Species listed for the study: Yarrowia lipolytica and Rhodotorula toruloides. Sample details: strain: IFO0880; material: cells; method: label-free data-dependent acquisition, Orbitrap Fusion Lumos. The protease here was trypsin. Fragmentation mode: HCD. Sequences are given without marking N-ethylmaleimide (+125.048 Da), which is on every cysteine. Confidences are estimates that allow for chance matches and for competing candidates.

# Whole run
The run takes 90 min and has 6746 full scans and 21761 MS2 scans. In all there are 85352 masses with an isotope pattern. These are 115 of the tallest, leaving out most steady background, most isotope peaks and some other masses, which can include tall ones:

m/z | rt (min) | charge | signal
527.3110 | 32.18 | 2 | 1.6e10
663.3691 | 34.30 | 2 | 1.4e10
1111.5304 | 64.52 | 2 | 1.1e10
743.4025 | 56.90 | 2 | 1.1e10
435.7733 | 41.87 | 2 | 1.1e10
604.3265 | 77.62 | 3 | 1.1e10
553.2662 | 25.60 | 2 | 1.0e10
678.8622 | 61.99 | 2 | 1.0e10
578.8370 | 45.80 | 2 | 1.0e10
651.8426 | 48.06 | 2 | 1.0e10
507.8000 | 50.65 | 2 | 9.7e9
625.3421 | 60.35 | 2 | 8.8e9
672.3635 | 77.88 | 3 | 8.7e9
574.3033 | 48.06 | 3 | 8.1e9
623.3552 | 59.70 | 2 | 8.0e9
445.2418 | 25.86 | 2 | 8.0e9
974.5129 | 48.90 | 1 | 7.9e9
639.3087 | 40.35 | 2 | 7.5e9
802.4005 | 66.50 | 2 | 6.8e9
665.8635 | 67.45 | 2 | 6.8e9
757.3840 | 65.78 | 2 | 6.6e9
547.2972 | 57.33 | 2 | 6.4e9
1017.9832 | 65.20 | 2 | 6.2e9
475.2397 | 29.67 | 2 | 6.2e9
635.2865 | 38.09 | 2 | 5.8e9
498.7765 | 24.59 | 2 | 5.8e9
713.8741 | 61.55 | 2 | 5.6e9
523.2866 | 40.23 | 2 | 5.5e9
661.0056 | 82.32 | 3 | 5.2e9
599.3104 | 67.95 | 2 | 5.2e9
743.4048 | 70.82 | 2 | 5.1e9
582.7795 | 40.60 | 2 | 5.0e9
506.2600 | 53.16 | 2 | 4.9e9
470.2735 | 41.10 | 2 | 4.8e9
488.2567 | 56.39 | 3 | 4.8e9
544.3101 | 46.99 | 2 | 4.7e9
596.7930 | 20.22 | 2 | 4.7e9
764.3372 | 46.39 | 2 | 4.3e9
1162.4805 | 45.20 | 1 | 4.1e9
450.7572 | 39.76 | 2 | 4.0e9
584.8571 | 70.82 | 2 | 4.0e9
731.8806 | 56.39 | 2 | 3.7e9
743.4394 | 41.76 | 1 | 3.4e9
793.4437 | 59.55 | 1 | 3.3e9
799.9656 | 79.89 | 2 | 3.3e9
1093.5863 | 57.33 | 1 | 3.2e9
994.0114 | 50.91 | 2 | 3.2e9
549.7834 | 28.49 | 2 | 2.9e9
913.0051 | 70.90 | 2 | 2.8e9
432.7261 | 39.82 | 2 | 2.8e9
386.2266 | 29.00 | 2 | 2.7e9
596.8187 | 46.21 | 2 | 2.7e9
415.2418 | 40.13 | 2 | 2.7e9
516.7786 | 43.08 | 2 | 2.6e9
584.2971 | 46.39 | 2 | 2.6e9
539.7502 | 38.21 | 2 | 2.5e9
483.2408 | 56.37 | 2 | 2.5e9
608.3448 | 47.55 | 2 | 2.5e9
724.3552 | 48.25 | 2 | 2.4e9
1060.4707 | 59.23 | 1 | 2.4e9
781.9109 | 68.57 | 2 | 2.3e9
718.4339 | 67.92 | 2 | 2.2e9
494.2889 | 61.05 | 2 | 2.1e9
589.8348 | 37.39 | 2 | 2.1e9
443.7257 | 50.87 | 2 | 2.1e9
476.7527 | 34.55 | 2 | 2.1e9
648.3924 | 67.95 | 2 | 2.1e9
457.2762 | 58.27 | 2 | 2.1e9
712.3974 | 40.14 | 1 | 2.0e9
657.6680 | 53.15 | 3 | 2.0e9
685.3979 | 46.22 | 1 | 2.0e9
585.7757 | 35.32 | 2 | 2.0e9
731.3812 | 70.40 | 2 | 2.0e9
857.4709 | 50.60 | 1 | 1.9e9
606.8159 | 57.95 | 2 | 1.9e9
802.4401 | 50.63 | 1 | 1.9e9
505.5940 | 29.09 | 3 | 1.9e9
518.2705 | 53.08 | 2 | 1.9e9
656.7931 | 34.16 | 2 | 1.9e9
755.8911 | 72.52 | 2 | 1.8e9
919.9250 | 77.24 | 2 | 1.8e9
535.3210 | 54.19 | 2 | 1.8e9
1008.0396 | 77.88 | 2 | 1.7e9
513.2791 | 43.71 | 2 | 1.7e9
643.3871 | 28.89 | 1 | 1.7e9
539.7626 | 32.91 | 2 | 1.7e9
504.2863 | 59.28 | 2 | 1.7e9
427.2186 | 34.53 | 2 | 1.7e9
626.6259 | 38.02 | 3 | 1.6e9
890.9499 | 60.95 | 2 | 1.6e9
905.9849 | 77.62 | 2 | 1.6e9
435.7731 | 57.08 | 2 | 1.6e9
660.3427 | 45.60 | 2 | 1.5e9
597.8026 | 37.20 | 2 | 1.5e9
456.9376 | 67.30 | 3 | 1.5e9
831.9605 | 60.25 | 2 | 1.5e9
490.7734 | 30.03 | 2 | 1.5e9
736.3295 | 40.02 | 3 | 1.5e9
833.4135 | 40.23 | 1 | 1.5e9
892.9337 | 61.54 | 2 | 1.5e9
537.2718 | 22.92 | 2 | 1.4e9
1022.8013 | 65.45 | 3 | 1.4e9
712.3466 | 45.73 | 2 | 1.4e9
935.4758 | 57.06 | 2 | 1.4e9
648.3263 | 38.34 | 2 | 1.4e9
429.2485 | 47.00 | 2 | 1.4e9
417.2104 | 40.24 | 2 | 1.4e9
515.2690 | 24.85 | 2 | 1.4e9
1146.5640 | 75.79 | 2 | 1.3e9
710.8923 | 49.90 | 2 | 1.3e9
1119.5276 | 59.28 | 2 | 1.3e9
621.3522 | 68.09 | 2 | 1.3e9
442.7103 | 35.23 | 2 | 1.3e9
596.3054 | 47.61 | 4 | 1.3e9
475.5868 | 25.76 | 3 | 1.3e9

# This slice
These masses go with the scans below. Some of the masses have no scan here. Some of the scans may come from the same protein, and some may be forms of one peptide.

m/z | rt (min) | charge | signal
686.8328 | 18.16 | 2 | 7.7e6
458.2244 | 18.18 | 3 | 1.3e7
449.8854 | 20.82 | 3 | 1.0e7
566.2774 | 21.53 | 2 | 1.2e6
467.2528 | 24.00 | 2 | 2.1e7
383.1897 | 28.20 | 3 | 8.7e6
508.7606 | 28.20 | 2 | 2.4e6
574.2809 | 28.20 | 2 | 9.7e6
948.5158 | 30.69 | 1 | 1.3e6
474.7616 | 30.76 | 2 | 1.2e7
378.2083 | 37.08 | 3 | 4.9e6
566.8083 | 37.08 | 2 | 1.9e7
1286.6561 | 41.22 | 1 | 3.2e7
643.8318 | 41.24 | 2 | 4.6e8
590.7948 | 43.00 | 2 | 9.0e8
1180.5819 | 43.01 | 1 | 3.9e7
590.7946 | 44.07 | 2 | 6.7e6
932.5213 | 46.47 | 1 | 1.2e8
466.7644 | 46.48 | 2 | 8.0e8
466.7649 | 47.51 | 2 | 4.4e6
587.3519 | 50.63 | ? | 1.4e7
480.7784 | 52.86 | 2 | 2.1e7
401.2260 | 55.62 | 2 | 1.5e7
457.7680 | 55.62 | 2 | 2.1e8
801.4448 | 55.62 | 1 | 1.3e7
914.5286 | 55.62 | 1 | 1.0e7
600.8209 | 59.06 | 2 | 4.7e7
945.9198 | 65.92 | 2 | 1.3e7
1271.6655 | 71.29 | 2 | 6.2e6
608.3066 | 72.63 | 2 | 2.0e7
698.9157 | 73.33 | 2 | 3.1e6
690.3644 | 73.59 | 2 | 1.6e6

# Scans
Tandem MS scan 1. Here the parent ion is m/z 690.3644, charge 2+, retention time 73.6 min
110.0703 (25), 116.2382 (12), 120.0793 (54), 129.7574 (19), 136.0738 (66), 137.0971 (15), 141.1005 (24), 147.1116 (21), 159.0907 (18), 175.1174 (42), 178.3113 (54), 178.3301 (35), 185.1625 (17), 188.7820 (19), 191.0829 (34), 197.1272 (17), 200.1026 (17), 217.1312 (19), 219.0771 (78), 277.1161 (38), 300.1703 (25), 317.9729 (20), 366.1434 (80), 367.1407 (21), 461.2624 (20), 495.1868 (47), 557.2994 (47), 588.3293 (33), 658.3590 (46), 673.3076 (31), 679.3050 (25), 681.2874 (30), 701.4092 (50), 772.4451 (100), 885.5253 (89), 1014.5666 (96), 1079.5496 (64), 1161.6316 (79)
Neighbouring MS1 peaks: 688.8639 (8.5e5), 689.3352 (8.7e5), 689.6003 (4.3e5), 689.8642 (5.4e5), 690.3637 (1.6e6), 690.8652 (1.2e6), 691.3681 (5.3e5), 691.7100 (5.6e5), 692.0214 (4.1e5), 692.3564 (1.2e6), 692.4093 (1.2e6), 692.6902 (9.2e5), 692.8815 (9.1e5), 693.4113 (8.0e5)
Annotation: 120.0793 immonium F; 147.1116 y1; 191.0829 a2; 219.0771 b2; 277.1161 int(FE); 366.1434 b3; 495.1868 b4; 588.3293 y6; 658.3590 p-CH4SO++; 679.3050 b6; 701.4092 y7; 772.4451 y8; 885.5253 y9; 1014.5666 y10; 1161.6316 y11
Candidate: M(ox)AFEIALAAAEVK
Posterior probability: 99%
Other possibilities: none

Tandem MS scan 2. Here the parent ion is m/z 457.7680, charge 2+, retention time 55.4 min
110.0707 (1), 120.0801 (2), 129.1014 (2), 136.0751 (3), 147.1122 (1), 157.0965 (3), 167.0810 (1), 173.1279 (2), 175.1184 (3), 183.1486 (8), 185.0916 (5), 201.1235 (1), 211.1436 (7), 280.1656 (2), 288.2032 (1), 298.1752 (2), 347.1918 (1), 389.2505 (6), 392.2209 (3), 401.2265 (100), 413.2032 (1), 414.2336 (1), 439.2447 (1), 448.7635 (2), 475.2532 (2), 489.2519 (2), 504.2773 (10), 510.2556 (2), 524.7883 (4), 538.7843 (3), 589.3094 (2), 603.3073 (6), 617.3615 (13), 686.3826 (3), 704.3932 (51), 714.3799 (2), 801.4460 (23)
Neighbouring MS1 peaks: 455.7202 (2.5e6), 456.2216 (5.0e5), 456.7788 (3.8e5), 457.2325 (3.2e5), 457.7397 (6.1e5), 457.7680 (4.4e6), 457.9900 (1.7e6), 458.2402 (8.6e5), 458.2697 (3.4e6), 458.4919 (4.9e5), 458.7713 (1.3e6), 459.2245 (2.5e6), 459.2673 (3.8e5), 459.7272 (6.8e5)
Annotation: 157.0965 int(PS-CO); 167.0810 int(PS-H2O); 173.1279 int(SL-CO); 175.1184 y1; 183.1486 a2; 185.0916 int(PS); 201.1235 int(SL); 211.1436 b2; 280.1656 b3-H2O; 288.2032 y2; 298.1752 b3; 389.2505 y3; 392.2209 y7-H2O++; 401.2265 y7++; 413.2032 int(PSLD); 448.7635 p-H2O++; 504.2773 y4; 617.3615 y5; 686.3826 y6-H2O; 704.3932 y6; 801.4460 y7
Candidate: LPSLDTLR
Posterior probability: 99%
Other possibilities: none

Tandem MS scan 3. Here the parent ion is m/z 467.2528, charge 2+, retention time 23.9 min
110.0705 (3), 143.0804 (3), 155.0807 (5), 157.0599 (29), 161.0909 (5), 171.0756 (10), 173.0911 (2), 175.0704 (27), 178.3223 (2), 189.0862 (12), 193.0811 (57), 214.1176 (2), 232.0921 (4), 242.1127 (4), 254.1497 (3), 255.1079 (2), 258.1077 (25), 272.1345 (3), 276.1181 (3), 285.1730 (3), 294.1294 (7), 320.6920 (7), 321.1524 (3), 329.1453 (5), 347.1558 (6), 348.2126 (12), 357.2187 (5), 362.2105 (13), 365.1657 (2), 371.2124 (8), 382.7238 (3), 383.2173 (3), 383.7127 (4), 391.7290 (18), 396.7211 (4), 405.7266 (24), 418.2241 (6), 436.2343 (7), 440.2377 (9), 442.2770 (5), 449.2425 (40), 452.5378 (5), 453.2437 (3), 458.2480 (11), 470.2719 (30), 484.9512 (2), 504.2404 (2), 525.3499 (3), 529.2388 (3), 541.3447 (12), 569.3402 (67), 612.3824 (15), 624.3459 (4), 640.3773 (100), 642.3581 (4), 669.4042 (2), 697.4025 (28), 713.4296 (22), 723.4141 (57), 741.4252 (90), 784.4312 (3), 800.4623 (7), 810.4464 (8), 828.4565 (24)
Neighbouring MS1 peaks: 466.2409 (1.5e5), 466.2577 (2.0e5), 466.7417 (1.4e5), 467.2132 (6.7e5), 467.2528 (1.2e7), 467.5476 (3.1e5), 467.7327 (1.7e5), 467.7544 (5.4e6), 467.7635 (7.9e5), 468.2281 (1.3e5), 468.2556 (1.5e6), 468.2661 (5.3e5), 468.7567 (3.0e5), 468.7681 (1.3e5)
Annotation: 175.0704 y2-H2O; 193.0811 y2; 362.2105 b8-H2O++; 371.2124 b8++; 405.7266 b9-H2O++; 442.2770 b5; 458.2480 p-H2O++; 541.3447 b6; 713.4296 a8; 723.4141 b8-H2O; 741.4252 b8; 800.4623 a9; 810.4464 b9-H2O; 828.4565 b9
Candidate: GKGKAVEASS
Posterior probability: 30%
Other possibilities: none

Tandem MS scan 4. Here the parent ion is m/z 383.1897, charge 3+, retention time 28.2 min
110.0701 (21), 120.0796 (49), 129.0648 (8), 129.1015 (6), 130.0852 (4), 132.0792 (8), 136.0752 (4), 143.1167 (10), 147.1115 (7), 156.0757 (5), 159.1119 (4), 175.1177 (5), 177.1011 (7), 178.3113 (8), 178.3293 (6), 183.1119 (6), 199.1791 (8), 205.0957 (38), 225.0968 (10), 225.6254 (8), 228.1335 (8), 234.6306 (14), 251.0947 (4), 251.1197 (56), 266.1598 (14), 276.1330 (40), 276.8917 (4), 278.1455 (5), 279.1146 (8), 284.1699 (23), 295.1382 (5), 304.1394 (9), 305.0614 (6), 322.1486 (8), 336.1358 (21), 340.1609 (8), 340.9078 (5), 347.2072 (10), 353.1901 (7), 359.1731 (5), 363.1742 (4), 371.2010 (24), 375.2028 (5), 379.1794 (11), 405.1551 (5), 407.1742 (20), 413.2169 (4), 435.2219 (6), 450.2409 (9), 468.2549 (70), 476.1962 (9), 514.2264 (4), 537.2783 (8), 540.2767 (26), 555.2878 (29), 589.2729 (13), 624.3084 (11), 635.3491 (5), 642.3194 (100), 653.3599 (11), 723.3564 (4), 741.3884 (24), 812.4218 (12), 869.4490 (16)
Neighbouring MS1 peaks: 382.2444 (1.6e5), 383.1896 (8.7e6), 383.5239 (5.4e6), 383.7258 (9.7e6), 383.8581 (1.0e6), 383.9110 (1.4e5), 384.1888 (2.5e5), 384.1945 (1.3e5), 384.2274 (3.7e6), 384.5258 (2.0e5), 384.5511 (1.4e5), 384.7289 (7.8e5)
Annotation: 110.0701 immonium H; 120.0796 immonium F; 129.0648 int(GA); 129.1015 y1-H2O; 130.0852 y1-NH3; 147.1115 y1; 177.1011 y3-H2O++; 205.0957 int(FG); 225.0968 int(SH); 225.6254 y4-H2O++; 228.1335 int(GAV); 234.6306 y4++; 251.1197 a2; 266.1598 y2-H2O; 276.1330 int(FGA); 278.1455 y5++; 279.1146 b2; 284.1699 y2; 304.1394 int(PSH-H2O); 322.1486 int(PSH); 336.1358 b3; 353.1901 y3-H2O; 371.2010 y3; 375.2028 int(FGAV); 379.1794 a4; 407.1742 b4; 435.2219 y9++; 450.2409 y4-H2O; 468.2549 y4; 537.2783 y5-H2O; 555.2878 y5; 624.3084 y6-H2O; 642.3194 y6; 741.3884 y7; 812.4218 y8; 869.4490 y9
Candidate: MFGAVSSPSHK
Posterior probability: 99%
Other possibilities: none

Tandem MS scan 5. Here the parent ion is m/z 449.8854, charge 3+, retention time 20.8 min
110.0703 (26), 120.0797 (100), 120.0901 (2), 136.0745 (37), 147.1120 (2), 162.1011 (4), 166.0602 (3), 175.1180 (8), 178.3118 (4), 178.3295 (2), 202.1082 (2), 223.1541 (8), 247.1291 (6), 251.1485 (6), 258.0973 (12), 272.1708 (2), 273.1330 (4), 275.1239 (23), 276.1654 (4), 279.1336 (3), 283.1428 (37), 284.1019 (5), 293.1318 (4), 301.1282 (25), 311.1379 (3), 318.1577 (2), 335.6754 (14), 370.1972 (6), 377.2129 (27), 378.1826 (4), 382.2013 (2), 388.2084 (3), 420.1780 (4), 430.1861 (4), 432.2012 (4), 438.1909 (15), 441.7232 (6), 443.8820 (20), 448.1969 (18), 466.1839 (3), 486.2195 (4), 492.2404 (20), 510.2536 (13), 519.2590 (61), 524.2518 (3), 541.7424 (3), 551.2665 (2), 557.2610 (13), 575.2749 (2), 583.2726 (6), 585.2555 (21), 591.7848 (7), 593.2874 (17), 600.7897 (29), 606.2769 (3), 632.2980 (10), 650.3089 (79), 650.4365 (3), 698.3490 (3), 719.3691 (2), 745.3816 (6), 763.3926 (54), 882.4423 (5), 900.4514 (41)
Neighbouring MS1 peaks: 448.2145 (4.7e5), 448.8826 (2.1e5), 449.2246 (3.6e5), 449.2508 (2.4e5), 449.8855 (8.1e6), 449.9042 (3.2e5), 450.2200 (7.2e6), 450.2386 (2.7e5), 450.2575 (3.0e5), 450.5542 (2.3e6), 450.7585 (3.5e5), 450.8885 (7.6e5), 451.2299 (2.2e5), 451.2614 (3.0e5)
Annotation: 110.0703 immonium H; 120.0797 immonium F; 136.0745 immonium Y; 175.1180 y1; 223.1541 int(HI-CO); 247.1291 int(HH-CO); 251.1485 int(HI); 273.1330 int(YH-CO); 275.1239 int(HH); 276.1654 y2; 283.1428 a2; 293.1318 b4++; 301.1282 int(YH); 311.1379 b2; 377.2129 y3; 378.1826 b6++; 382.2013 y7++; 388.2084 int(HHI); 430.1861 b3-H2O; 438.1909 int(YHH); 441.7232 y8-H2O++; 443.8820 p-H2O+++; 448.1969 b3; 486.2195 b8++; 492.2404 y4; 510.2536 y9-H2O++; 519.2590 y9++; 557.2610 a4; 575.2749 y5-H2O; 585.2555 b4; 591.7848 y10-H2O++; 593.2874 y5; 600.7897 y10++; 632.2980 y6-H2O; 650.3089 y6; 745.3816 y7-H2O; 763.3926 y7; 882.4423 y8-H2O; 900.4514 y8
Candidate: FYHHIGTDTTR
Posterior probability: 99%
Other possibilities: none

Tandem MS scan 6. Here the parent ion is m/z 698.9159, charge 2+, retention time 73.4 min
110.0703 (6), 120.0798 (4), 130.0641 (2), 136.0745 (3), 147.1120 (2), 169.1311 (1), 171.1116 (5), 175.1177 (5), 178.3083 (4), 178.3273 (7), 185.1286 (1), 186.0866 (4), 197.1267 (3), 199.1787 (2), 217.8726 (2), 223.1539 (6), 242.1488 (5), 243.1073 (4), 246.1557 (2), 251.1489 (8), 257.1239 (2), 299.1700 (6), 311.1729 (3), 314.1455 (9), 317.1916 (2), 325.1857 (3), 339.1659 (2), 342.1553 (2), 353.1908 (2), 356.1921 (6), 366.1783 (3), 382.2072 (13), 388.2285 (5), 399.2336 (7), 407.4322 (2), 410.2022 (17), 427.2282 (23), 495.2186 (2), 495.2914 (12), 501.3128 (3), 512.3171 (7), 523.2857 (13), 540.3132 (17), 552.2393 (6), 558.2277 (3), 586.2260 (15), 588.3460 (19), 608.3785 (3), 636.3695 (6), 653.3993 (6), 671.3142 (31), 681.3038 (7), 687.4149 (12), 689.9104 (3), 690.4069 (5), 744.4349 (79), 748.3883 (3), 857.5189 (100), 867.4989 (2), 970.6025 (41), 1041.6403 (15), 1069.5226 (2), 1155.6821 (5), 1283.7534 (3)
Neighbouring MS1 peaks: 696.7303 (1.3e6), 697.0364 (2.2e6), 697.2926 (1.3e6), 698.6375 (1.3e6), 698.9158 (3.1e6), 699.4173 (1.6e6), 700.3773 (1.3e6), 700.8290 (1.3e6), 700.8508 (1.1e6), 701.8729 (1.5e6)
Annotation: 171.1116 b2; 175.1177 y1; 185.1286 int(AI); 186.0866 int(AN); 242.1488 b3; 243.1073 int(GAN); 246.1557 y2; 257.1239 int(ANA); 299.1700 int(NAI); 314.1455 int(GANA); 317.1916 y3; 339.1659 b4-NH3; 356.1921 b4; 388.2285 y4; 399.2336 a5; 410.2022 b5-NH3; 427.2282 b5; 501.3128 y5; 512.3171 y11-H2O++; 523.2857 b6-NH3; 540.3132 b6; 588.3460 y6; 636.3695 b7-NH3; 653.3993 b7; 687.4149 y7; 689.9104 p-H2O++; 690.4069 p-NH3++; 744.4349 y8; 857.5189 y9; 970.6025 y10; 1041.6403 y11; 1155.6821 y12
Candidate: LGANAILGVSIAAAR
Posterior probability: 99%
Other possibilities: none

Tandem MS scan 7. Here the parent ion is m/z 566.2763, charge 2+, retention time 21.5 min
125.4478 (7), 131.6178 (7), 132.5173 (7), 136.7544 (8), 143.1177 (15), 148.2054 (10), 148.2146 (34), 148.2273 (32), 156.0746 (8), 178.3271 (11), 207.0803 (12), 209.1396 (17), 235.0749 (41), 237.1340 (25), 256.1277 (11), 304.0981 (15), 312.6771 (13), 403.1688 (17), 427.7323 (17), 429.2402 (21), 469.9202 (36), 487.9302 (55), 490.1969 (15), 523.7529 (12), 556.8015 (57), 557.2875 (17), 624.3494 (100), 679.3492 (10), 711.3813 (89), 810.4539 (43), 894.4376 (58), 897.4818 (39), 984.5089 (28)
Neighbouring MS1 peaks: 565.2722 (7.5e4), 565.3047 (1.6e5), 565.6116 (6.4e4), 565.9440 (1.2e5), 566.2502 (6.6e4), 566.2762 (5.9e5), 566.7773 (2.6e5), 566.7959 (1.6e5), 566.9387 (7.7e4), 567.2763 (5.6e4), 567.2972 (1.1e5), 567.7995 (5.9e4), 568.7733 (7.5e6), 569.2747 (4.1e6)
Annotation: 207.0803 a2; 235.0749 b2; 304.0981 b3-H2O; 312.6771 y6++; 403.1688 b4-H2O; 490.1969 b5-H2O; 624.3494 y6; 711.3813 y7; 810.4539 y8; 897.4818 y9; 984.5089 y10
Candidate: M(ox)SSVSPGPPTR
Posterior probability: 95%
Other possibilities: none

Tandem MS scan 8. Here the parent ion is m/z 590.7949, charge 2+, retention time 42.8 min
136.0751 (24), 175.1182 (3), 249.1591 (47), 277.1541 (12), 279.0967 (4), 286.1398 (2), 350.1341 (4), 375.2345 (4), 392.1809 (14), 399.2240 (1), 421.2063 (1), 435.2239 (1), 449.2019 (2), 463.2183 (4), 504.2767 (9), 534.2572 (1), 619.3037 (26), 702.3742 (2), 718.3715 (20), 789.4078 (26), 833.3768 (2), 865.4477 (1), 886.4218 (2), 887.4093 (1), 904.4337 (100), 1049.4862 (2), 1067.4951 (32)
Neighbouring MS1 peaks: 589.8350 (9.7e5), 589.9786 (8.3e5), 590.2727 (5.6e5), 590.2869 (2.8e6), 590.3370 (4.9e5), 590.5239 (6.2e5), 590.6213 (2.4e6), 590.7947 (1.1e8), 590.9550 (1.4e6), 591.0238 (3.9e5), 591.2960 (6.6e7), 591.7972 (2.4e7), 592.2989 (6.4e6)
Annotation: 136.0751 immonium Y; 175.1182 y1; 249.1591 a2; 277.1541 b2; 279.0967 int(YD); 286.1398 int(DAV); 350.1341 int(YDA); 375.2345 y3; 392.1809 b3; 435.2239 a4; 449.2019 int(YDAV); 463.2183 b4; 504.2767 y4; 534.2572 y9++; 619.3037 y5; 718.3715 y6; 789.4078 y7; 886.4218 y8-H2O; 887.4093 y8-NH3; 904.4337 y8; 1049.4862 y9-H2O; 1067.4951 y9
Candidate: IYDAVDESIR
Posterior probability: 99%
Other possibilities: none

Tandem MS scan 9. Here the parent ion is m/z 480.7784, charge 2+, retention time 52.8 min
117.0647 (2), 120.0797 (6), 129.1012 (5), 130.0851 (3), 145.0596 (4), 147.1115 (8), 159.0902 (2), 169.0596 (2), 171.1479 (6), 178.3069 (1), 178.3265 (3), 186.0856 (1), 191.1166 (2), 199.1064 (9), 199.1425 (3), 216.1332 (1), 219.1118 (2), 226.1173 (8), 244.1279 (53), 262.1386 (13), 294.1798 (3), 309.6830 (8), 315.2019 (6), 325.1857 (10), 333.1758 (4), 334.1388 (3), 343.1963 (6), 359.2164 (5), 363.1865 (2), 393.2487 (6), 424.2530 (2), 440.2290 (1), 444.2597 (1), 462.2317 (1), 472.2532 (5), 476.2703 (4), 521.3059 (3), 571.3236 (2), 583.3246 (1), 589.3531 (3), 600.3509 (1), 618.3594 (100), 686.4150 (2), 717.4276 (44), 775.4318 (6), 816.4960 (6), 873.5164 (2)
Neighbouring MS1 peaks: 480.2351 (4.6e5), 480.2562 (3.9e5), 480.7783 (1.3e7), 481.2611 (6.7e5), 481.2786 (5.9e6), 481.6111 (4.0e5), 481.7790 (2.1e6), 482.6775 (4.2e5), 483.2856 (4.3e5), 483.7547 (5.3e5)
Annotation: 117.0647 a2; 120.0797 immonium F; 129.1012 y1-H2O; 130.0851 y1-NH3; 145.0596 b2; 147.1115 y1; 171.1479 int(VV-CO); 199.1425 int(VV); 216.1332 a3; 226.1173 b3-H2O; 244.1279 b3; 294.1798 y2; 309.6830 y5++; 315.2019 a4; 325.1857 b4-H2O; 343.1963 b4; 359.2164 y6++; 393.2487 y3; 424.2530 int(VVPQ); 472.2532 int(PQVF); 521.3059 y4; 618.3594 y5; 717.4276 y6; 816.4960 y7; 873.5164 y8
Candidate: SGVVPQVFK
Posterior probability: 99%
Other possibilities: none
Probable second peptide in the scan: ANWLLSEK (2+, m/z 480.76): 186.0856 b2; 363.1865 y3; 476.2703 y4; 589.3531 y5; 775.4318 y6

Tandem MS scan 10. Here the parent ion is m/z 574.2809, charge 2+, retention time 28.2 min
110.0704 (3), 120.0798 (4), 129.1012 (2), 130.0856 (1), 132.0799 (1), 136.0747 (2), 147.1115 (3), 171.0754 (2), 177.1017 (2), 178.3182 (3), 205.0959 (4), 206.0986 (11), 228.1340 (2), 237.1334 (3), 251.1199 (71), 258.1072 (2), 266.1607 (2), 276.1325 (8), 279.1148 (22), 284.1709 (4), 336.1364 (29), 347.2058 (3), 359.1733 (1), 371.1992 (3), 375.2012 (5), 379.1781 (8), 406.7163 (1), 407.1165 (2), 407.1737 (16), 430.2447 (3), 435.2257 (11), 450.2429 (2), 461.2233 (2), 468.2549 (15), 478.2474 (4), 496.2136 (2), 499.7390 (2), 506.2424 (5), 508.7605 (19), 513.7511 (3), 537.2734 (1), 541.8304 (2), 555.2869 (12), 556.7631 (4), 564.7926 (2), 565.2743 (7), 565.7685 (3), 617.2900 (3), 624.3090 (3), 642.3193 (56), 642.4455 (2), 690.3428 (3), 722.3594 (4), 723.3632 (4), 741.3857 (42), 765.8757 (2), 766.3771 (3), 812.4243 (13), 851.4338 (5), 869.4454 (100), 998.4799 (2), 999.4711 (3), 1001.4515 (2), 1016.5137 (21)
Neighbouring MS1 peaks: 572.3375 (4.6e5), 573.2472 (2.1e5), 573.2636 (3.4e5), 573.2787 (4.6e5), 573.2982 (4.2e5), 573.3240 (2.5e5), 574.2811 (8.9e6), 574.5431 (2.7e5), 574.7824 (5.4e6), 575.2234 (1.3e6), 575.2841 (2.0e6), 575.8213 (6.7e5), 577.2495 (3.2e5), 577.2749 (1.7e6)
Same neutral mass as scan 4, in a different charge state and at about the same time. Shared peaks include scan 4's y3, y4, y5, y6, y7, y8, y9 and y9++.
Annotation: 110.0704 immonium H; 120.0798 immonium F; 129.1012 y1-H2O; 130.0856 y1-NH3; 147.1115 y1; 177.1017 int(FG-CO); 205.0959 int(FG); 228.1340 int(GAV); 251.1199 a2; 266.1607 y2-H2O; 276.1325 int(FGA); 279.1148 b2; 284.1709 y2; 336.1364 b3; 371.1992 y3; 375.2012 int(FGAV); 379.1781 a4; 406.7163 y8++; 407.1737 b4; 435.2257 y9++; 450.2429 y4-H2O; 468.2549 y4; 478.2474 a5; 506.2424 b5; 508.7605 y10++; 537.2734 y5-H2O; 555.2869 y5; 565.2743 p-H2O++; 565.7685 p-NH3++; 624.3090 y6-H2O; 642.3193 y6; 741.3857 y7; 812.4243 y8; 851.4338 y9-H2O; 869.4454 y9; 1001.4515 b10; 1016.5137 y10
Candidate: MFGAVSSPSHK
Posterior probability: 99%
Other possibilities: none

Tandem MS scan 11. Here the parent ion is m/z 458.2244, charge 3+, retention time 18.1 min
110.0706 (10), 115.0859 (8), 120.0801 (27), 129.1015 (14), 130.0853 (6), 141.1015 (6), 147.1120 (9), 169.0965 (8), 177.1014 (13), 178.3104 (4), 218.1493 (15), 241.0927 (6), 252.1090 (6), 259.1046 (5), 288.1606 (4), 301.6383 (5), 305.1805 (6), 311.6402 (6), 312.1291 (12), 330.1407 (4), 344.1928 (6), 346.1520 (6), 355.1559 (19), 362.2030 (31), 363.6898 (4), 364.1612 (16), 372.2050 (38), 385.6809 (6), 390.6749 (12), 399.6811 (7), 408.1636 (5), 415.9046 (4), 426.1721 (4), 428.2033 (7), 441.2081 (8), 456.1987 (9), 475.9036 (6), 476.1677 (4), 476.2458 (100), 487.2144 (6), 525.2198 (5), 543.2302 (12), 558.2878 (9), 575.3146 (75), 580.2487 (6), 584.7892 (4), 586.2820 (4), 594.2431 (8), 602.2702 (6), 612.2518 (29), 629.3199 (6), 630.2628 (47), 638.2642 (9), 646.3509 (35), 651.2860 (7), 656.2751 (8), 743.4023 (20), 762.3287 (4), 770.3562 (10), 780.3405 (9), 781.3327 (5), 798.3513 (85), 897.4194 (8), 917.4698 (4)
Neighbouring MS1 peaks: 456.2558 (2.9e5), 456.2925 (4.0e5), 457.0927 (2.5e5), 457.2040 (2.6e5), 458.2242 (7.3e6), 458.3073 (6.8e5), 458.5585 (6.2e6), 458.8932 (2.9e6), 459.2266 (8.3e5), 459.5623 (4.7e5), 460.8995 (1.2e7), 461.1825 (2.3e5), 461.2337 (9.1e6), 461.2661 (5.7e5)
Annotation: 110.0706 immonium H; 120.0801 immonium F; 129.1015 y1-H2O; 130.0853 y1-NH3; 141.1015 int(PA-CO); 147.1120 y1; 169.0965 int(PA); 177.1014 a2; 218.1493 y2; 241.0927 int(NGS-H2O); 252.1090 int(NH); 259.1046 int(NGS); 288.1606 y6++; 305.1805 y3; 312.1291 int(HSS); 330.1407 int(NGSA); 344.1928 y4-H2O; 355.1559 b7-H2O++; 362.2030 y4; 363.6898 y8-NH3++; 364.1612 b7++; 372.2050 y8++; 390.6749 b8-H2O++; 399.6811 b8++; 426.1721 int(NHSS); 428.2033 a4; 456.1987 b4; 476.2458 y5; 525.2198 b5-H2O; 543.2302 b5; 558.2878 y6-NH3; 575.3146 y6; 584.7892 y12++; 602.2702 a6; 612.2518 b6-H2O; 629.3199 y7-NH3; 630.2628 b6; 646.3509 y7; 743.4023 y8; 770.3562 a8; 780.3405 b8-H2O; 781.3327 b8-NH3; 798.3513 b8; 897.4194 b9; 917.4698 y10
Candidate: GFNHSSPAVNGSAK
Posterior probability: 99%
Other possibilities: none

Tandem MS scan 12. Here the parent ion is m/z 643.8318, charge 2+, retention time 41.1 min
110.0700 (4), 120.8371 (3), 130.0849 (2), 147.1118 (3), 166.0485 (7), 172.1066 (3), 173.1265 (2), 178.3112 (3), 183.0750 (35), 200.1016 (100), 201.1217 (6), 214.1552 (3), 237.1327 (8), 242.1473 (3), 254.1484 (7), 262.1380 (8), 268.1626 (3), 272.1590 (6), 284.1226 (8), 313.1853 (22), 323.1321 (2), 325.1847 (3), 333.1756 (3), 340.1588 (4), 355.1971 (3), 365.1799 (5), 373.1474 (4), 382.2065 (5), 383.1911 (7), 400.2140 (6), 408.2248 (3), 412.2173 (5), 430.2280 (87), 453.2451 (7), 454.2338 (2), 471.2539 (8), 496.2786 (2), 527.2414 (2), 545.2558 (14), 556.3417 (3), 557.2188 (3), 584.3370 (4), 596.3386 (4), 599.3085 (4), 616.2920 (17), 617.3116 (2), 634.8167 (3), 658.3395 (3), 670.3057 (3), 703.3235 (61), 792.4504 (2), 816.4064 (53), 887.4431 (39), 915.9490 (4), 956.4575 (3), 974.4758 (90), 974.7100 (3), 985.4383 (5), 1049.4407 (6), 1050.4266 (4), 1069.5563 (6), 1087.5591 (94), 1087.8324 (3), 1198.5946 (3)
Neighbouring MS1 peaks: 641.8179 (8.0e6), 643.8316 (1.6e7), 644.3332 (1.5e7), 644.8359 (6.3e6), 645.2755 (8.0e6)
Annotation: 130.0849 y1-NH3; 147.1118 y1; 172.1066 a2; 173.1265 int(LS-CO); 183.0750 b2-NH3; 200.1016 b2; 201.1217 int(LS); 214.1552 int(QL-CO); 242.1473 int(QL); 254.1484 int(LSA-H2O); 262.1380 y2; 272.1590 int(LSA); 284.1226 int(ADP); 313.1853 b3; 333.1756 y3; 382.2065 b4-H2O; 383.1911 b4-NH3; 400.2140 b4; 412.2173 y4-H2O; 430.2280 y4; 453.2451 b5-H2O; 471.2539 b5; 527.2414 y5-H2O; 545.2558 y5; 556.3417 a6; 584.3370 b6; 599.3085 y12-H2O++; 616.2920 y6; 703.3235 y7; 816.4064 y8; 887.4431 y9; 956.4575 y10-H2O; 974.4758 y10; 1069.5563 y11-H2O; 1087.5591 y11; 1198.5946 y12-NH3
Candidate: AQLSALSADPADK
Posterior probability: 99%
Other possibilities: none

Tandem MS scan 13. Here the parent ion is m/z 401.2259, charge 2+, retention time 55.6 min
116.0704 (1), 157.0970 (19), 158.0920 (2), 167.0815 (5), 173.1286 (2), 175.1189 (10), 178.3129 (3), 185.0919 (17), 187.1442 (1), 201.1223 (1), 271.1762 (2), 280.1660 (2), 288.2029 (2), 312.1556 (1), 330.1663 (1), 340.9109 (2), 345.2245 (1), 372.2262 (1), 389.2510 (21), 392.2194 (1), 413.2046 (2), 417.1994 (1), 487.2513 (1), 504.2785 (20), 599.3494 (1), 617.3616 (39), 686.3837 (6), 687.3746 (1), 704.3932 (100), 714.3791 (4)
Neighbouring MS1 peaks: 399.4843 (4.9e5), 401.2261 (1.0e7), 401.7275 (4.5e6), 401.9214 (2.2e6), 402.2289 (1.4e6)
Relative to scan 2, the neutral mass is about 113.08 Da lighter. The two peak together, so the shorter may have broken off the longer in the ion source. The peaks in common include scan 2's y1, y2, y3, y4, y5 and y6. Shifted by that mass: scan 2's b3 to 185.0919 (b2 here).
Annotation: 157.0970 a2; 158.0920 y1-NH3; 167.0815 b2-H2O; 173.1286 int(SL-CO); 175.1189 y1; 185.0919 b2; 201.1223 int(SL); 271.1762 y2-NH3; 280.1660 b3-H2O; 288.2029 y2; 312.1556 int(LDT-H2O); 330.1663 int(LDT); 372.2262 y3-NH3; 389.2510 y3; 392.2194 p-H2O++; 413.2046 b4; 417.1994 int(SLDT); 487.2513 y4-NH3; 504.2785 y4; 599.3494 y5-H2O; 617.3616 y5; 686.3837 y6-H2O; 704.3932 y6
Candidate: PSLDTLR
Posterior probability: 95%
Other possibilities: PSIDTLR (prob. 5%)

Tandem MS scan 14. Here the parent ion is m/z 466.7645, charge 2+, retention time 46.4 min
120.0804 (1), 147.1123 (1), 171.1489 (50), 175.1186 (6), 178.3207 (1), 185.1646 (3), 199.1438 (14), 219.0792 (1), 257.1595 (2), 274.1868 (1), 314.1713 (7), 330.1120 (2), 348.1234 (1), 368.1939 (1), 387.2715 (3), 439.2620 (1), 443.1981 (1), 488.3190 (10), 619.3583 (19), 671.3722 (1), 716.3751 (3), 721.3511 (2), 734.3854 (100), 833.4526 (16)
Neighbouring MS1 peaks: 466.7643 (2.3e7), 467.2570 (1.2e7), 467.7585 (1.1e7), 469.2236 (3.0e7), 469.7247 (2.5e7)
Annotation: 171.1489 a2; 175.1186 y1; 199.1438 b2; 257.1595 y2-NH3; 274.1868 y2; 314.1713 b3; 330.1120 int(DMT-H2O); 348.1234 int(DMT); 387.2715 y3; 488.3190 y4; 619.3583 y5; 716.3751 y6-H2O; 734.3854 y6; 833.4526 y7
Candidate: VVDMTIVR
Posterior probability: 99%
Other possibilities: none

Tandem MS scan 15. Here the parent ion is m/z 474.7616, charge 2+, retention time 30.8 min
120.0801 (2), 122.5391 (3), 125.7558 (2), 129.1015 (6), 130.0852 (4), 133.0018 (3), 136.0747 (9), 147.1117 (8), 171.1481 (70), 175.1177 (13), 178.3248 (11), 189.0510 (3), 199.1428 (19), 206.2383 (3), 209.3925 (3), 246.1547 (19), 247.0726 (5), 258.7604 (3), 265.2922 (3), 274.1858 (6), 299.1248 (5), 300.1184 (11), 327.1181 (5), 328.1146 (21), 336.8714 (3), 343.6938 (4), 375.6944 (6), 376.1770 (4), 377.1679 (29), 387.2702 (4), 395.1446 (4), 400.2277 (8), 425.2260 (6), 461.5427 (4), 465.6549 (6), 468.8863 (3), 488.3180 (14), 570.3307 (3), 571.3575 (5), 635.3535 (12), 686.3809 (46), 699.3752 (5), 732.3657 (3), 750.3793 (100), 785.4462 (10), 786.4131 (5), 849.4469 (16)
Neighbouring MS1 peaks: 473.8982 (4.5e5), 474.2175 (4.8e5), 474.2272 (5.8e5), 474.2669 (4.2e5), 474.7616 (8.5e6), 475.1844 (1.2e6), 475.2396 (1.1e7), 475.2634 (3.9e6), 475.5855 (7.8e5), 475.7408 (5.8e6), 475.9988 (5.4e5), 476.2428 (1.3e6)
Compared with scan 14, this peptide measures about 15.99 Da heavier. Shared peaks include scan 14's b2, y1, y2, y3 and y4. Shifted by that mass: scan 14's y5 to 635.3535, y6 to 750.3793, y7 to 849.4469.
Annotation: 171.1481 a2; 175.1177 y1; 199.1428 b2; 274.1858 y2; 343.6938 y6-CH4SO++; 375.6944 y6++; 387.2702 y3; 425.2260 y7++; 488.3180 y4; 571.3575 y5-CH4SO; 635.3535 y5; 686.3809 y6-CH4SO; 732.3657 y6-H2O; 750.3793 y6; 785.4462 y7-CH4SO; 849.4469 y7
Candidate: VVDM(ox)TIVR
Posterior probability: 99%
Other possibilities: none
Probable second peptide in the scan: YSEGLPGAR (2+, m/z 475.24): 246.1547 y2; 400.2277 y4; 570.3307 y6; 699.3752 y7; 786.4131 y8

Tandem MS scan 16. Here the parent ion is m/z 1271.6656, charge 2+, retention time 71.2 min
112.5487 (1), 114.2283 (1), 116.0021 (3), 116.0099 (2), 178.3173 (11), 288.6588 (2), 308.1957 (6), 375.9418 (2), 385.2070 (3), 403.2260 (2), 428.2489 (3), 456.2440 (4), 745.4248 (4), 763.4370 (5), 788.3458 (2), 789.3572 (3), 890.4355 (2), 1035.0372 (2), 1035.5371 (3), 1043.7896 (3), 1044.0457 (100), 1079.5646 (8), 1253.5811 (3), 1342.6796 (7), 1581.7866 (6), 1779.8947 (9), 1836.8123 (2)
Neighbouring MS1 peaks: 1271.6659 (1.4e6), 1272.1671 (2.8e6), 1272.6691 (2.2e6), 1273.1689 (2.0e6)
Annotation: 308.1957 int(PPL); 385.2070 b4; 403.2260 y5; 428.2489 a5; 456.2440 b5; 745.4248 b8-H2O; 763.4370 b8; 890.4355 y21++; 1035.0372 y24-H2O++; 1035.5371 y24-NH3++; 1044.0457 y24++; 1079.5646 y25++; 1342.6796 y16; 1581.7866 y19; 1779.8947 y21
Candidate: N(deam)GIVAPPLPTPAAPATSNGANGAVGAAGK
Posterior probability: 55%
Other possibilities: none

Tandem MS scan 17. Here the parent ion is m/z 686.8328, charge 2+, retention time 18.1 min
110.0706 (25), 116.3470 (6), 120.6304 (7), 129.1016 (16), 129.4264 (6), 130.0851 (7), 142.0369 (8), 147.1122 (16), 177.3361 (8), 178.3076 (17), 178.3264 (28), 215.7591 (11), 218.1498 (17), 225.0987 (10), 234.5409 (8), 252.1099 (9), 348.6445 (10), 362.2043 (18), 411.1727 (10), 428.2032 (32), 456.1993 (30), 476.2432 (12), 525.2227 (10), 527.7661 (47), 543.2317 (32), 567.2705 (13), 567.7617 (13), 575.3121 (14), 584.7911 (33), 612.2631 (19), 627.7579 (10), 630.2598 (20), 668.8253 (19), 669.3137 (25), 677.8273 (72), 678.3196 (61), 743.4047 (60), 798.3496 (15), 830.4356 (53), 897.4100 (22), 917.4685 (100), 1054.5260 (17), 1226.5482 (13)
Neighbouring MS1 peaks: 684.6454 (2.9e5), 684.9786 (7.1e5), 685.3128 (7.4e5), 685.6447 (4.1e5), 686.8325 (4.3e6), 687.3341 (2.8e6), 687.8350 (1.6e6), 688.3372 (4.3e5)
The same neutral mass as scan 11, in a different charge state and at about the same time. Shared peaks include scan 11's y1, y2, y4, y5, y6, y8, y10 and y12++.
Annotation: 110.0706 immonium H; 129.1016 y1-H2O; 130.0851 y1-NH3; 147.1122 y1; 218.1498 y2; 225.0987 int(HS); 252.1099 int(NH); 362.2043 y4; 428.2032 a4; 456.1993 b4; 476.2432 y5; 525.2227 b5-H2O; 527.7661 y11++; 543.2317 b5; 575.3121 y6; 584.7911 y12++; 630.2598 b6; 677.8273 p-H2O++; 678.3196 p-NH3++; 743.4047 y8; 798.3496 b8; 830.4356 y9; 897.4100 b9; 917.4685 y10; 1054.5260 y11; 1226.5482 b13
Candidate: GFNHSSPAVNGSAK
Posterior probability: 99%
Other possibilities: none

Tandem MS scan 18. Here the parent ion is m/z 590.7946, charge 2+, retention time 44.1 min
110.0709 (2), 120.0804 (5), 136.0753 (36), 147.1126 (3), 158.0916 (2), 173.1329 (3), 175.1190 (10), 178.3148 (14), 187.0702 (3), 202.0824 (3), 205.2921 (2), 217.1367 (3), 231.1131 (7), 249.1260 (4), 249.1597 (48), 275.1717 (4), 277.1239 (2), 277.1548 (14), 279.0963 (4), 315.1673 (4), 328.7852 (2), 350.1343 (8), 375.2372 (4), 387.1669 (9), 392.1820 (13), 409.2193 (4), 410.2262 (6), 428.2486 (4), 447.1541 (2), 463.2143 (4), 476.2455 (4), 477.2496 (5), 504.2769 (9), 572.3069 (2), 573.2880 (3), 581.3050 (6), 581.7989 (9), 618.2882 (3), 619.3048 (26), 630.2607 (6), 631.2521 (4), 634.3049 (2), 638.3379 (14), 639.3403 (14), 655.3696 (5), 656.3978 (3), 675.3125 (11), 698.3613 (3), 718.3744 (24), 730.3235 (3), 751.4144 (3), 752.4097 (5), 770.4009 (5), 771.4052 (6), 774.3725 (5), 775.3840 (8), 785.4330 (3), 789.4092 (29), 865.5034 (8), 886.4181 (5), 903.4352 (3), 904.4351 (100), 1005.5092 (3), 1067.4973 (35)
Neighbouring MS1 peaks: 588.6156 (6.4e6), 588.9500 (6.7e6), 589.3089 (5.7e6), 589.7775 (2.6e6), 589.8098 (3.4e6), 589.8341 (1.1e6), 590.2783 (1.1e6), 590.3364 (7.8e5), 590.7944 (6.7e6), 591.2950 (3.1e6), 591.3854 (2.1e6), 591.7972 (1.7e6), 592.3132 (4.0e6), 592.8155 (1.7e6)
Same precursor as scan 8. Recurring here: scan 8's y1, y3, y4, y5, y6, y7, y8 and y9.
Annotation: 136.0753 immonium Y; 158.0916 y1-NH3; 175.1190 y1; 187.0702 int(DA); 249.1597 a2; 277.1548 b2; 279.0963 int(YD); 350.1343 int(YDA); 375.2372 y3; 392.1820 b3; 463.2143 b4; 504.2769 y4; 619.3048 y5; 718.3744 y6; 771.4052 y7-H2O; 789.4092 y7; 886.4181 y8-H2O; 904.4351 y8; 1067.4973 y9
Candidate: IYDAVDESIR
Posterior probability: 99%
Other possibilities: none

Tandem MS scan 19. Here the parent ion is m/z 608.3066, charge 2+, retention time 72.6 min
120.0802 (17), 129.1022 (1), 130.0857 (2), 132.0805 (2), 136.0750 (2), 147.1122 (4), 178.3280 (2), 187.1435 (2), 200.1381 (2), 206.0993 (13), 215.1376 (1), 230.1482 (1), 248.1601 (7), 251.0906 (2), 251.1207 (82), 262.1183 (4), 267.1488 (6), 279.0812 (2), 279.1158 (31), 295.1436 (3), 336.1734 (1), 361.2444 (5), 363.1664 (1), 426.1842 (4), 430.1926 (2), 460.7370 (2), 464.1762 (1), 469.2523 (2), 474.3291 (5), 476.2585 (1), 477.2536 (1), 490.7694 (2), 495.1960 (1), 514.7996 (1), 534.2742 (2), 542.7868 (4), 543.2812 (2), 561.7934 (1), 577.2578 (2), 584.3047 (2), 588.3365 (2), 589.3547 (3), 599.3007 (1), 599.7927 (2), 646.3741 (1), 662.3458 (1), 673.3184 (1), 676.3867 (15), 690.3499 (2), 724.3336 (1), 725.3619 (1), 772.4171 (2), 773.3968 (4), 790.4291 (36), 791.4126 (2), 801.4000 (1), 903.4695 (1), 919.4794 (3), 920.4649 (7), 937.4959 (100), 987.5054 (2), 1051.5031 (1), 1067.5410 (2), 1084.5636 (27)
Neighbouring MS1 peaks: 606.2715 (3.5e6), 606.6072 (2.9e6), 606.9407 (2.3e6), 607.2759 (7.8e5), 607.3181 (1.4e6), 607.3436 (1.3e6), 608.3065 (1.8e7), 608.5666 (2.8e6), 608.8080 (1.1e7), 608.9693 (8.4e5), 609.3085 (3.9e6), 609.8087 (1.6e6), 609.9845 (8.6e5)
Annotation: 120.0802 immonium F; 129.1022 y1-H2O; 130.0857 y1-NH3; 147.1122 y1; 187.1435 int(LT-CO); 215.1376 int(LT); 230.1482 y2-H2O; 248.1601 y2; 251.1207 a2; 262.1183 int(FN); 267.1488 int(FF-CO); 279.1158 b2; 295.1436 int(FF); 361.2444 y3; 426.1842 b3; 430.1926 int(NSDL); 460.7370 y8-NH3++; 464.1762 int(FNSD); 469.2523 y8++; 474.3291 y4; 534.2742 y9-NH3++; 542.7868 y9++; 589.3547 y5; 599.3007 p-H2O++; 599.7927 p-NH3++; 676.3867 y6; 772.4171 y7-H2O; 773.3968 y7-NH3; 790.4291 y7; 919.4794 y8-H2O; 920.4649 y8-NH3; 937.4959 y8; 1067.5410 y9-NH3; 1084.5636 y9
Candidate: MFFNSDLLTK
Posterior probability: 99%
Other possibilities: none

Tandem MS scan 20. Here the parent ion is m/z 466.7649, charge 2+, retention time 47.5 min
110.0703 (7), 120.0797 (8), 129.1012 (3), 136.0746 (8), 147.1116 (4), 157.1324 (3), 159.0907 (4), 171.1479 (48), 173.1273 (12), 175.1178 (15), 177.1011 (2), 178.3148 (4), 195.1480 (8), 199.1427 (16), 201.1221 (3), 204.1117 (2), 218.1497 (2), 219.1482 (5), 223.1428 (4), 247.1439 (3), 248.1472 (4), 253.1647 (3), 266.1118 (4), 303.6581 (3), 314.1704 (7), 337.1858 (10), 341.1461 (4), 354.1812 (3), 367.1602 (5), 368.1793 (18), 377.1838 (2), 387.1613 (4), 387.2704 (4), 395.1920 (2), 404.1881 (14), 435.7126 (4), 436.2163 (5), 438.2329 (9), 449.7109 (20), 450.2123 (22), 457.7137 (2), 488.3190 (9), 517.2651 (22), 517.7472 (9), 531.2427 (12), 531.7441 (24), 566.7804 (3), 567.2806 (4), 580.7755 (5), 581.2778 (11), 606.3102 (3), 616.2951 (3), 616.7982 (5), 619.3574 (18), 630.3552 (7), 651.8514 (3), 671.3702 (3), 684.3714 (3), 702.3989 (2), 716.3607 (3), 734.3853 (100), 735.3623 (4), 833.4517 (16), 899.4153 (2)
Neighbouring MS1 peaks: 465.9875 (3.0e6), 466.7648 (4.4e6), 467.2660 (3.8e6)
Same precursor as scan 14. Recurring here: that scan's b2, b3, y1, y3, y4, y5, y6 and y7.
Annotation: 171.1479 a2; 175.1178 y1; 199.1427 b2; 314.1704 b3; 387.2704 y3; 488.3190 y4; 619.3574 y5; 734.3853 y6; 833.4517 y7
Candidate: VVDMTIVR
Posterior probability: 99%
Other possibilities: none

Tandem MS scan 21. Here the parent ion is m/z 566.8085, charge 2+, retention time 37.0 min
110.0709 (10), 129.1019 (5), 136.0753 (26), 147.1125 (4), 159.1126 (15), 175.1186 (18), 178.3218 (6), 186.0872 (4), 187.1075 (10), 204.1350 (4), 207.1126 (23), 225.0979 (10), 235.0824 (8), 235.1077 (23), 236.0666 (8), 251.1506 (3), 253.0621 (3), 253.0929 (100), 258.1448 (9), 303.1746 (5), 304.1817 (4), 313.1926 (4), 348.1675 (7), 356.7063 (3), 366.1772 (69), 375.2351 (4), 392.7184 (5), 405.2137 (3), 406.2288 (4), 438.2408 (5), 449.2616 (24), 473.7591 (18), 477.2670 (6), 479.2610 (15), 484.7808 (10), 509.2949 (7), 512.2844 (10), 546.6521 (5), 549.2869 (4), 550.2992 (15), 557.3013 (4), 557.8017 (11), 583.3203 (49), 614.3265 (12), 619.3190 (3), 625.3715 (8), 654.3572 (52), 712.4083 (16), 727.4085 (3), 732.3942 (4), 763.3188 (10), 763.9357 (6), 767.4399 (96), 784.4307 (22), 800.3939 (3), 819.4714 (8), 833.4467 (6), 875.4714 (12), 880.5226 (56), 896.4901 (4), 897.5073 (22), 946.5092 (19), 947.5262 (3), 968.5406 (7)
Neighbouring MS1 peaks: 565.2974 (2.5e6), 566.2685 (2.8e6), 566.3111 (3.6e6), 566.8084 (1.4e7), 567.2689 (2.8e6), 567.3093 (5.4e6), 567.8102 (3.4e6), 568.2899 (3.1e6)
Annotation: 110.0709 immonium H; 175.1186 y1; 225.0979 a2; 235.0824 b2-H2O; 251.1506 int(HI); 253.0929 b2; 348.1675 b3-H2O; 366.1772 b3; 479.2610 b4; 509.2949 y9++; 550.2992 b5; 557.8017 p-H2O++; 583.3203 y5; 654.3572 y6; 767.4399 y7; 880.5226 y8
Candidate: DHIIAPPVDR
Posterior probability: 99%
Other possibilities: none

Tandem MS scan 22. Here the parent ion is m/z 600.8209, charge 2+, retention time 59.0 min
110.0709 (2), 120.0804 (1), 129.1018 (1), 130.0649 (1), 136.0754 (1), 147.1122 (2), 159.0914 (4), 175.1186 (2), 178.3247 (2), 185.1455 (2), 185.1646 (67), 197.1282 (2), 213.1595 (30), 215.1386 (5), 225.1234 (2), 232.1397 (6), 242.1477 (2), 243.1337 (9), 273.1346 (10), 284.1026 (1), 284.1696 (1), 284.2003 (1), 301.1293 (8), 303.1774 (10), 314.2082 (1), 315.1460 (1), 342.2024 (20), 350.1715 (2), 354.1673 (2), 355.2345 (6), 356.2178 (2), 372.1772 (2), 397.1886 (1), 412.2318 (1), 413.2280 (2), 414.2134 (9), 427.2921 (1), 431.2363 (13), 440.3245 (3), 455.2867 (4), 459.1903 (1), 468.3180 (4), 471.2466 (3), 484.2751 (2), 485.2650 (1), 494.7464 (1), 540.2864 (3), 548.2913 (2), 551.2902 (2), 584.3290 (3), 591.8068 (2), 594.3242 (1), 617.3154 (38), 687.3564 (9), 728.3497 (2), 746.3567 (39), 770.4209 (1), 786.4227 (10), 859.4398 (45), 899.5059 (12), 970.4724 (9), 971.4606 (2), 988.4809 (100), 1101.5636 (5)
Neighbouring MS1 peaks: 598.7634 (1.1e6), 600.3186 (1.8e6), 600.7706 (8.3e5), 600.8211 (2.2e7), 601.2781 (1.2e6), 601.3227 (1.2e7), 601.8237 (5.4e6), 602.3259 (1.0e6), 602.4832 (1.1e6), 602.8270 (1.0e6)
Annotation: 159.0914 immonium W; 175.1186 y1; 185.1646 a2; 213.1595 b2; 215.1386 int(IE-CO); 225.1234 int(IE-H2O); 232.1397 y2; 243.1337 int(IE); 303.1774 y3; 314.2082 a3; 315.1460 int(WQ); 342.2024 b3; 354.1673 int(ELE-H2O); 356.2178 int(IEL); 372.1772 int(ELE); 413.2280 y4-H2O; 414.2134 y4-NH3; 427.2921 a4; 431.2363 y4; 455.2867 b4; 494.7464 y8++; 551.2902 y9++; 584.3290 b5; 617.3154 y5; 728.3497 y6-H2O; 746.3567 y6; 859.4398 y7; 970.4724 y8-H2O; 971.4606 y8-NH3; 988.4809 y8; 1101.5636 y9
Candidate: VIELEWQAGR
Posterior probability: 99%
Other possibilities: none

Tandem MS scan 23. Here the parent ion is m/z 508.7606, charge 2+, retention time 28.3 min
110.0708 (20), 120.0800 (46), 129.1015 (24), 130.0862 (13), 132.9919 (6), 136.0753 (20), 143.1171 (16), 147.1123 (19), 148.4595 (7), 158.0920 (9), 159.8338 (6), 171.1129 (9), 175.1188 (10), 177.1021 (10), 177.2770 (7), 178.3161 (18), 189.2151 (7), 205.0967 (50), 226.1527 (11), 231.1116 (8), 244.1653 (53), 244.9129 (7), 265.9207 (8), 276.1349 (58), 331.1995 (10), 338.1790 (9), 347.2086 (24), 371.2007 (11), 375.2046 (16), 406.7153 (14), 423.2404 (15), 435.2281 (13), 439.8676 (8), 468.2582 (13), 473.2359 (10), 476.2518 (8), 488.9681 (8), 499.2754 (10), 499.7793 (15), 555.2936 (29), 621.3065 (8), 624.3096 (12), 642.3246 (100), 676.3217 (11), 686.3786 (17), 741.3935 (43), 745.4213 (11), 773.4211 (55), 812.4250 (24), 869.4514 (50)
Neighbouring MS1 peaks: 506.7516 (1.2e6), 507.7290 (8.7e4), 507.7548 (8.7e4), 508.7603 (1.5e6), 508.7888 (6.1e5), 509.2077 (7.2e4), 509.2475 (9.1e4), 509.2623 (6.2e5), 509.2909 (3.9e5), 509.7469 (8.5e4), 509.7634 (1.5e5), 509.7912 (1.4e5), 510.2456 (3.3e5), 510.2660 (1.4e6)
Relative to scan 10, the neutral mass is about 131.04 Da lighter. The two peak together, so the shorter may have broken off the longer in the ion source. The peaks in common include scan 10's y4, y5, y6, y7, y8, y8++, y9 and y9++. Shifted by that mass: that scan's b3 to 205.0967 (b2 here), b4 to 276.1349 (b3 here), b5 to 375.2046 (b4 here).
Annotation: 110.0708 immonium H; 120.0800 immonium F; 129.1015 y1-H2O; 130.0862 y1-NH3; 143.1171 int(AV-CO); 147.1123 y1; 171.1129 int(AV); 177.1021 a2; 205.0967 b2; 276.1349 b3; 347.2086 a4; 371.2007 y3; 375.2046 b4; 406.7153 y8++; 435.2281 y9++; 468.2582 y4; 555.2936 y5; 624.3096 y6-H2O; 642.3246 y6; 741.3935 y7; 812.4250 y8; 869.4514 y9
Candidate: FGAVSSPSHK
Posterior probability: 99%
Other possibilities: none

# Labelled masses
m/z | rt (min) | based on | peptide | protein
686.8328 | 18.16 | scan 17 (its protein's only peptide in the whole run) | GFNHSSPAVNGSAK | CENP-C homolog (A0A0K3CGB9) (rests on one peptide)
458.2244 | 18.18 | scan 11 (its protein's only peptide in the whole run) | GFNHSSPAVNGSAK | CENP-C homolog (A0A0K3CGB9) (rests on one peptide)
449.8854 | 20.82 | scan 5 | FYHHIGTDTTR | RHTO0S05e01992g1_1 (A0A061B019)
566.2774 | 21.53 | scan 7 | M(ox)SSVSPGPPTR | Proteophosphoglycan ppg4 (A0A0K3C8R8)
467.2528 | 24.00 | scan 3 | GKGKAVEASS (only a guess) | Peroxisomal membrane protein PEX14 (A0A0K3CLI4), if the peptide is right
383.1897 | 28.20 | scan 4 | MFGAVSSPSHK | BY PROTMAP: gi|472586130|gb|EMS23658.1| homoisocitrate dehydrogenase [Rhodosporidium toruloides NP11] gi|647397786|emb|CDR41047.1| RHTO0S05e11166g1_1 [Rhodosporidium toruloides] (A0A0K3CNQ1)
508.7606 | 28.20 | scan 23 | FGAVSSPSHK | BY PROTMAP: gi|472586130|gb|EMS23658.1| homoisocitrate dehydrogenase [Rhodosporidium toruloides NP11] gi|647397786|emb|CDR41047.1| RHTO0S05e11166g1_1 [Rhodosporidium toruloides] (A0A0K3CNQ1)
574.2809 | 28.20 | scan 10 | MFGAVSSPSHK | BY PROTMAP: gi|472586130|gb|EMS23658.1| homoisocitrate dehydrogenase [Rhodosporidium toruloides NP11] gi|647397786|emb|CDR41047.1| RHTO0S05e11166g1_1 [Rhodosporidium toruloides] (A0A0K3CNQ1)
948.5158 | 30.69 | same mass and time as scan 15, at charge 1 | VVDM(ox)TIVR | BY PROTMAP: gi|472586130|gb|EMS23658.1| homoisocitrate dehydrogenase [Rhodosporidium toruloides NP11] gi|647397786|emb|CDR41047.1| RHTO0S05e11166g1_1 [Rhodosporidium toruloides] (A0A0K3CNQ1)
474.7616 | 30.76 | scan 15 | VVDM(ox)TIVR | BY PROTMAP: gi|472586130|gb|EMS23658.1| homoisocitrate dehydrogenase [Rhodosporidium toruloides NP11] gi|647397786|emb|CDR41047.1| RHTO0S05e11166g1_1 [Rhodosporidium toruloides] (A0A0K3CNQ1)
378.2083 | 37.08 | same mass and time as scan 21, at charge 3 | DHIIAPPVDR | RHTO0S05e01992g1_1 (A0A061B019)
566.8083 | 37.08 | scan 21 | DHIIAPPVDR | RHTO0S05e01992g1_1 (A0A061B019)
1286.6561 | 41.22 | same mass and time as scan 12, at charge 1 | AQLSALSADPADK | Peroxisomal membrane protein PEX14 (A0A0K3CLI4)
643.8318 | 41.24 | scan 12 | AQLSALSADPADK | Peroxisomal membrane protein PEX14 (A0A0K3CLI4)
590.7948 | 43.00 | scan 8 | IYDAVDESIR | BY PROTMAP: gi|472586130|gb|EMS23658.1| homoisocitrate dehydrogenase [Rhodosporidium toruloides NP11] gi|647397786|emb|CDR41047.1| RHTO0S05e11166g1_1 [Rhodosporidium toruloides] (A0A0K3CNQ1)
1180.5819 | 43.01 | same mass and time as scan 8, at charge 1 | IYDAVDESIR | BY PROTMAP: gi|472586130|gb|EMS23658.1| homoisocitrate dehydrogenase [Rhodosporidium toruloides NP11] gi|647397786|emb|CDR41047.1| RHTO0S05e11166g1_1 [Rhodosporidium toruloides] (A0A0K3CNQ1)
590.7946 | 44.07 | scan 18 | IYDAVDESIR | BY PROTMAP: gi|472586130|gb|EMS23658.1| homoisocitrate dehydrogenase [Rhodosporidium toruloides NP11] gi|647397786|emb|CDR41047.1| RHTO0S05e11166g1_1 [Rhodosporidium toruloides] (A0A0K3CNQ1)
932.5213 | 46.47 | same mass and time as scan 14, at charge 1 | VVDMTIVR | BY PROTMAP: gi|472586130|gb|EMS23658.1| homoisocitrate dehydrogenase [Rhodosporidium toruloides NP11] gi|647397786|emb|CDR41047.1| RHTO0S05e11166g1_1 [Rhodosporidium toruloides] (A0A0K3CNQ1)
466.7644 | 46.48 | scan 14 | VVDMTIVR | BY PROTMAP: gi|472586130|gb|EMS23658.1| homoisocitrate dehydrogenase [Rhodosporidium toruloides NP11] gi|647397786|emb|CDR41047.1| RHTO0S05e11166g1_1 [Rhodosporidium toruloides] (A0A0K3CNQ1)
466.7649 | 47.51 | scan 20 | VVDMTIVR | BY PROTMAP: gi|472586130|gb|EMS23658.1| homoisocitrate dehydrogenase [Rhodosporidium toruloides NP11] gi|647397786|emb|CDR41047.1| RHTO0S05e11166g1_1 [Rhodosporidium toruloides] (A0A0K3CNQ1)
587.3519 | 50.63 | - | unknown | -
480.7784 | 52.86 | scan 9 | SGVVPQVFK | Proteophosphoglycan ppg4 (A0A0K3C8R8)
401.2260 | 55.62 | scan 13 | PSLDTLR | Peroxisomal membrane protein PEX14 (A0A0K3CLI4)
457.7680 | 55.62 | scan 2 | LPSLDTLR | Peroxisomal membrane protein PEX14 (A0A0K3CLI4)
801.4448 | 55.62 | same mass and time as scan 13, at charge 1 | PSLDTLR | Peroxisomal membrane protein PEX14 (A0A0K3CLI4)
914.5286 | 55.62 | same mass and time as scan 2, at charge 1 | LPSLDTLR | Peroxisomal membrane protein PEX14 (A0A0K3CLI4)
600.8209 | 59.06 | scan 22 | VIELEWQAGR | Cohesin complex subunit SCC1 (A0A511KAV2)
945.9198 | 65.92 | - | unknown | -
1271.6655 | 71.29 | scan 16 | N(deam)GIVAPPLPTPAAPATSNGANGAVGAAGK (uncertain) | Peroxisomal membrane protein PEX14 (A0A0K3CLI4), if the peptide is right
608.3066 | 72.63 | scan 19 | MFFNSDLLTK | Cohesin complex subunit SCC1 (A0A511KAV2)
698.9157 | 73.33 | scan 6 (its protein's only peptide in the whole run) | LGANAILGVSIAAAR | ENO (rests on one peptide)
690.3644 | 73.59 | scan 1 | M(ox)AFEIALAAAEVK | BY PROTMAP: gi|472586130|gb|EMS23658.1| homoisocitrate dehydrogenase [Rhodosporidium toruloides NP11] gi|647397786|emb|CDR41047.1| RHTO0S05e11166g1_1 [Rhodosporidium toruloides] (A0A0K3CNQ1)

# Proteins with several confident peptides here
- Scans 1, 4, 8, 10, 14, 15, 18, 20 and 23: 5 peptides of BY PROTMAP: gi|472586130|gb|EMS23658.1| homoisocitrate dehydrogenase [Rhodosporidium toruloides NP11] gi|647397786|emb|CDR41047.1| RHTO0S05e11166g1_1 [Rhodosporidium toruloides] (FGENESH: predicted gene_12.323, A0A0K3CNQ1). These scans cover residues 79-89, 123-130, 169-181 and 329-338 of its 363 residues.
- Scans 2, 12 and 13: 3 peptides of Peroxisomal membrane protein PEX14 (FGENESH: predicted gene_13.215, A0A0K3CLI4). These scans cover residues 94-106 and 240-247 of its 1726 residues. Scans 3 and 16 may belong here too.
- Scans 5 and 21: 2 peptides of RHTO0S05e01992g1_1 (RHTO0S_05e01992g, A0A061B019). These scans cover residues 355-365 and 790-799 of its 1010 residues.
- Scans 7 and 9: 2 peptides of Proteophosphoglycan ppg4 (FGENESH: predicted gene_1.741, A0A0K3C8R8). These scans cover residues 619-629 and 890-898 of its 1307 residues.
- Scans 19 and 22: 2 peptides of Cohesin complex subunit SCC1 (Rt10032_c01g0581, A0A511KAV2). These scans cover residues 1-10 and 358-367 of its 699 residues.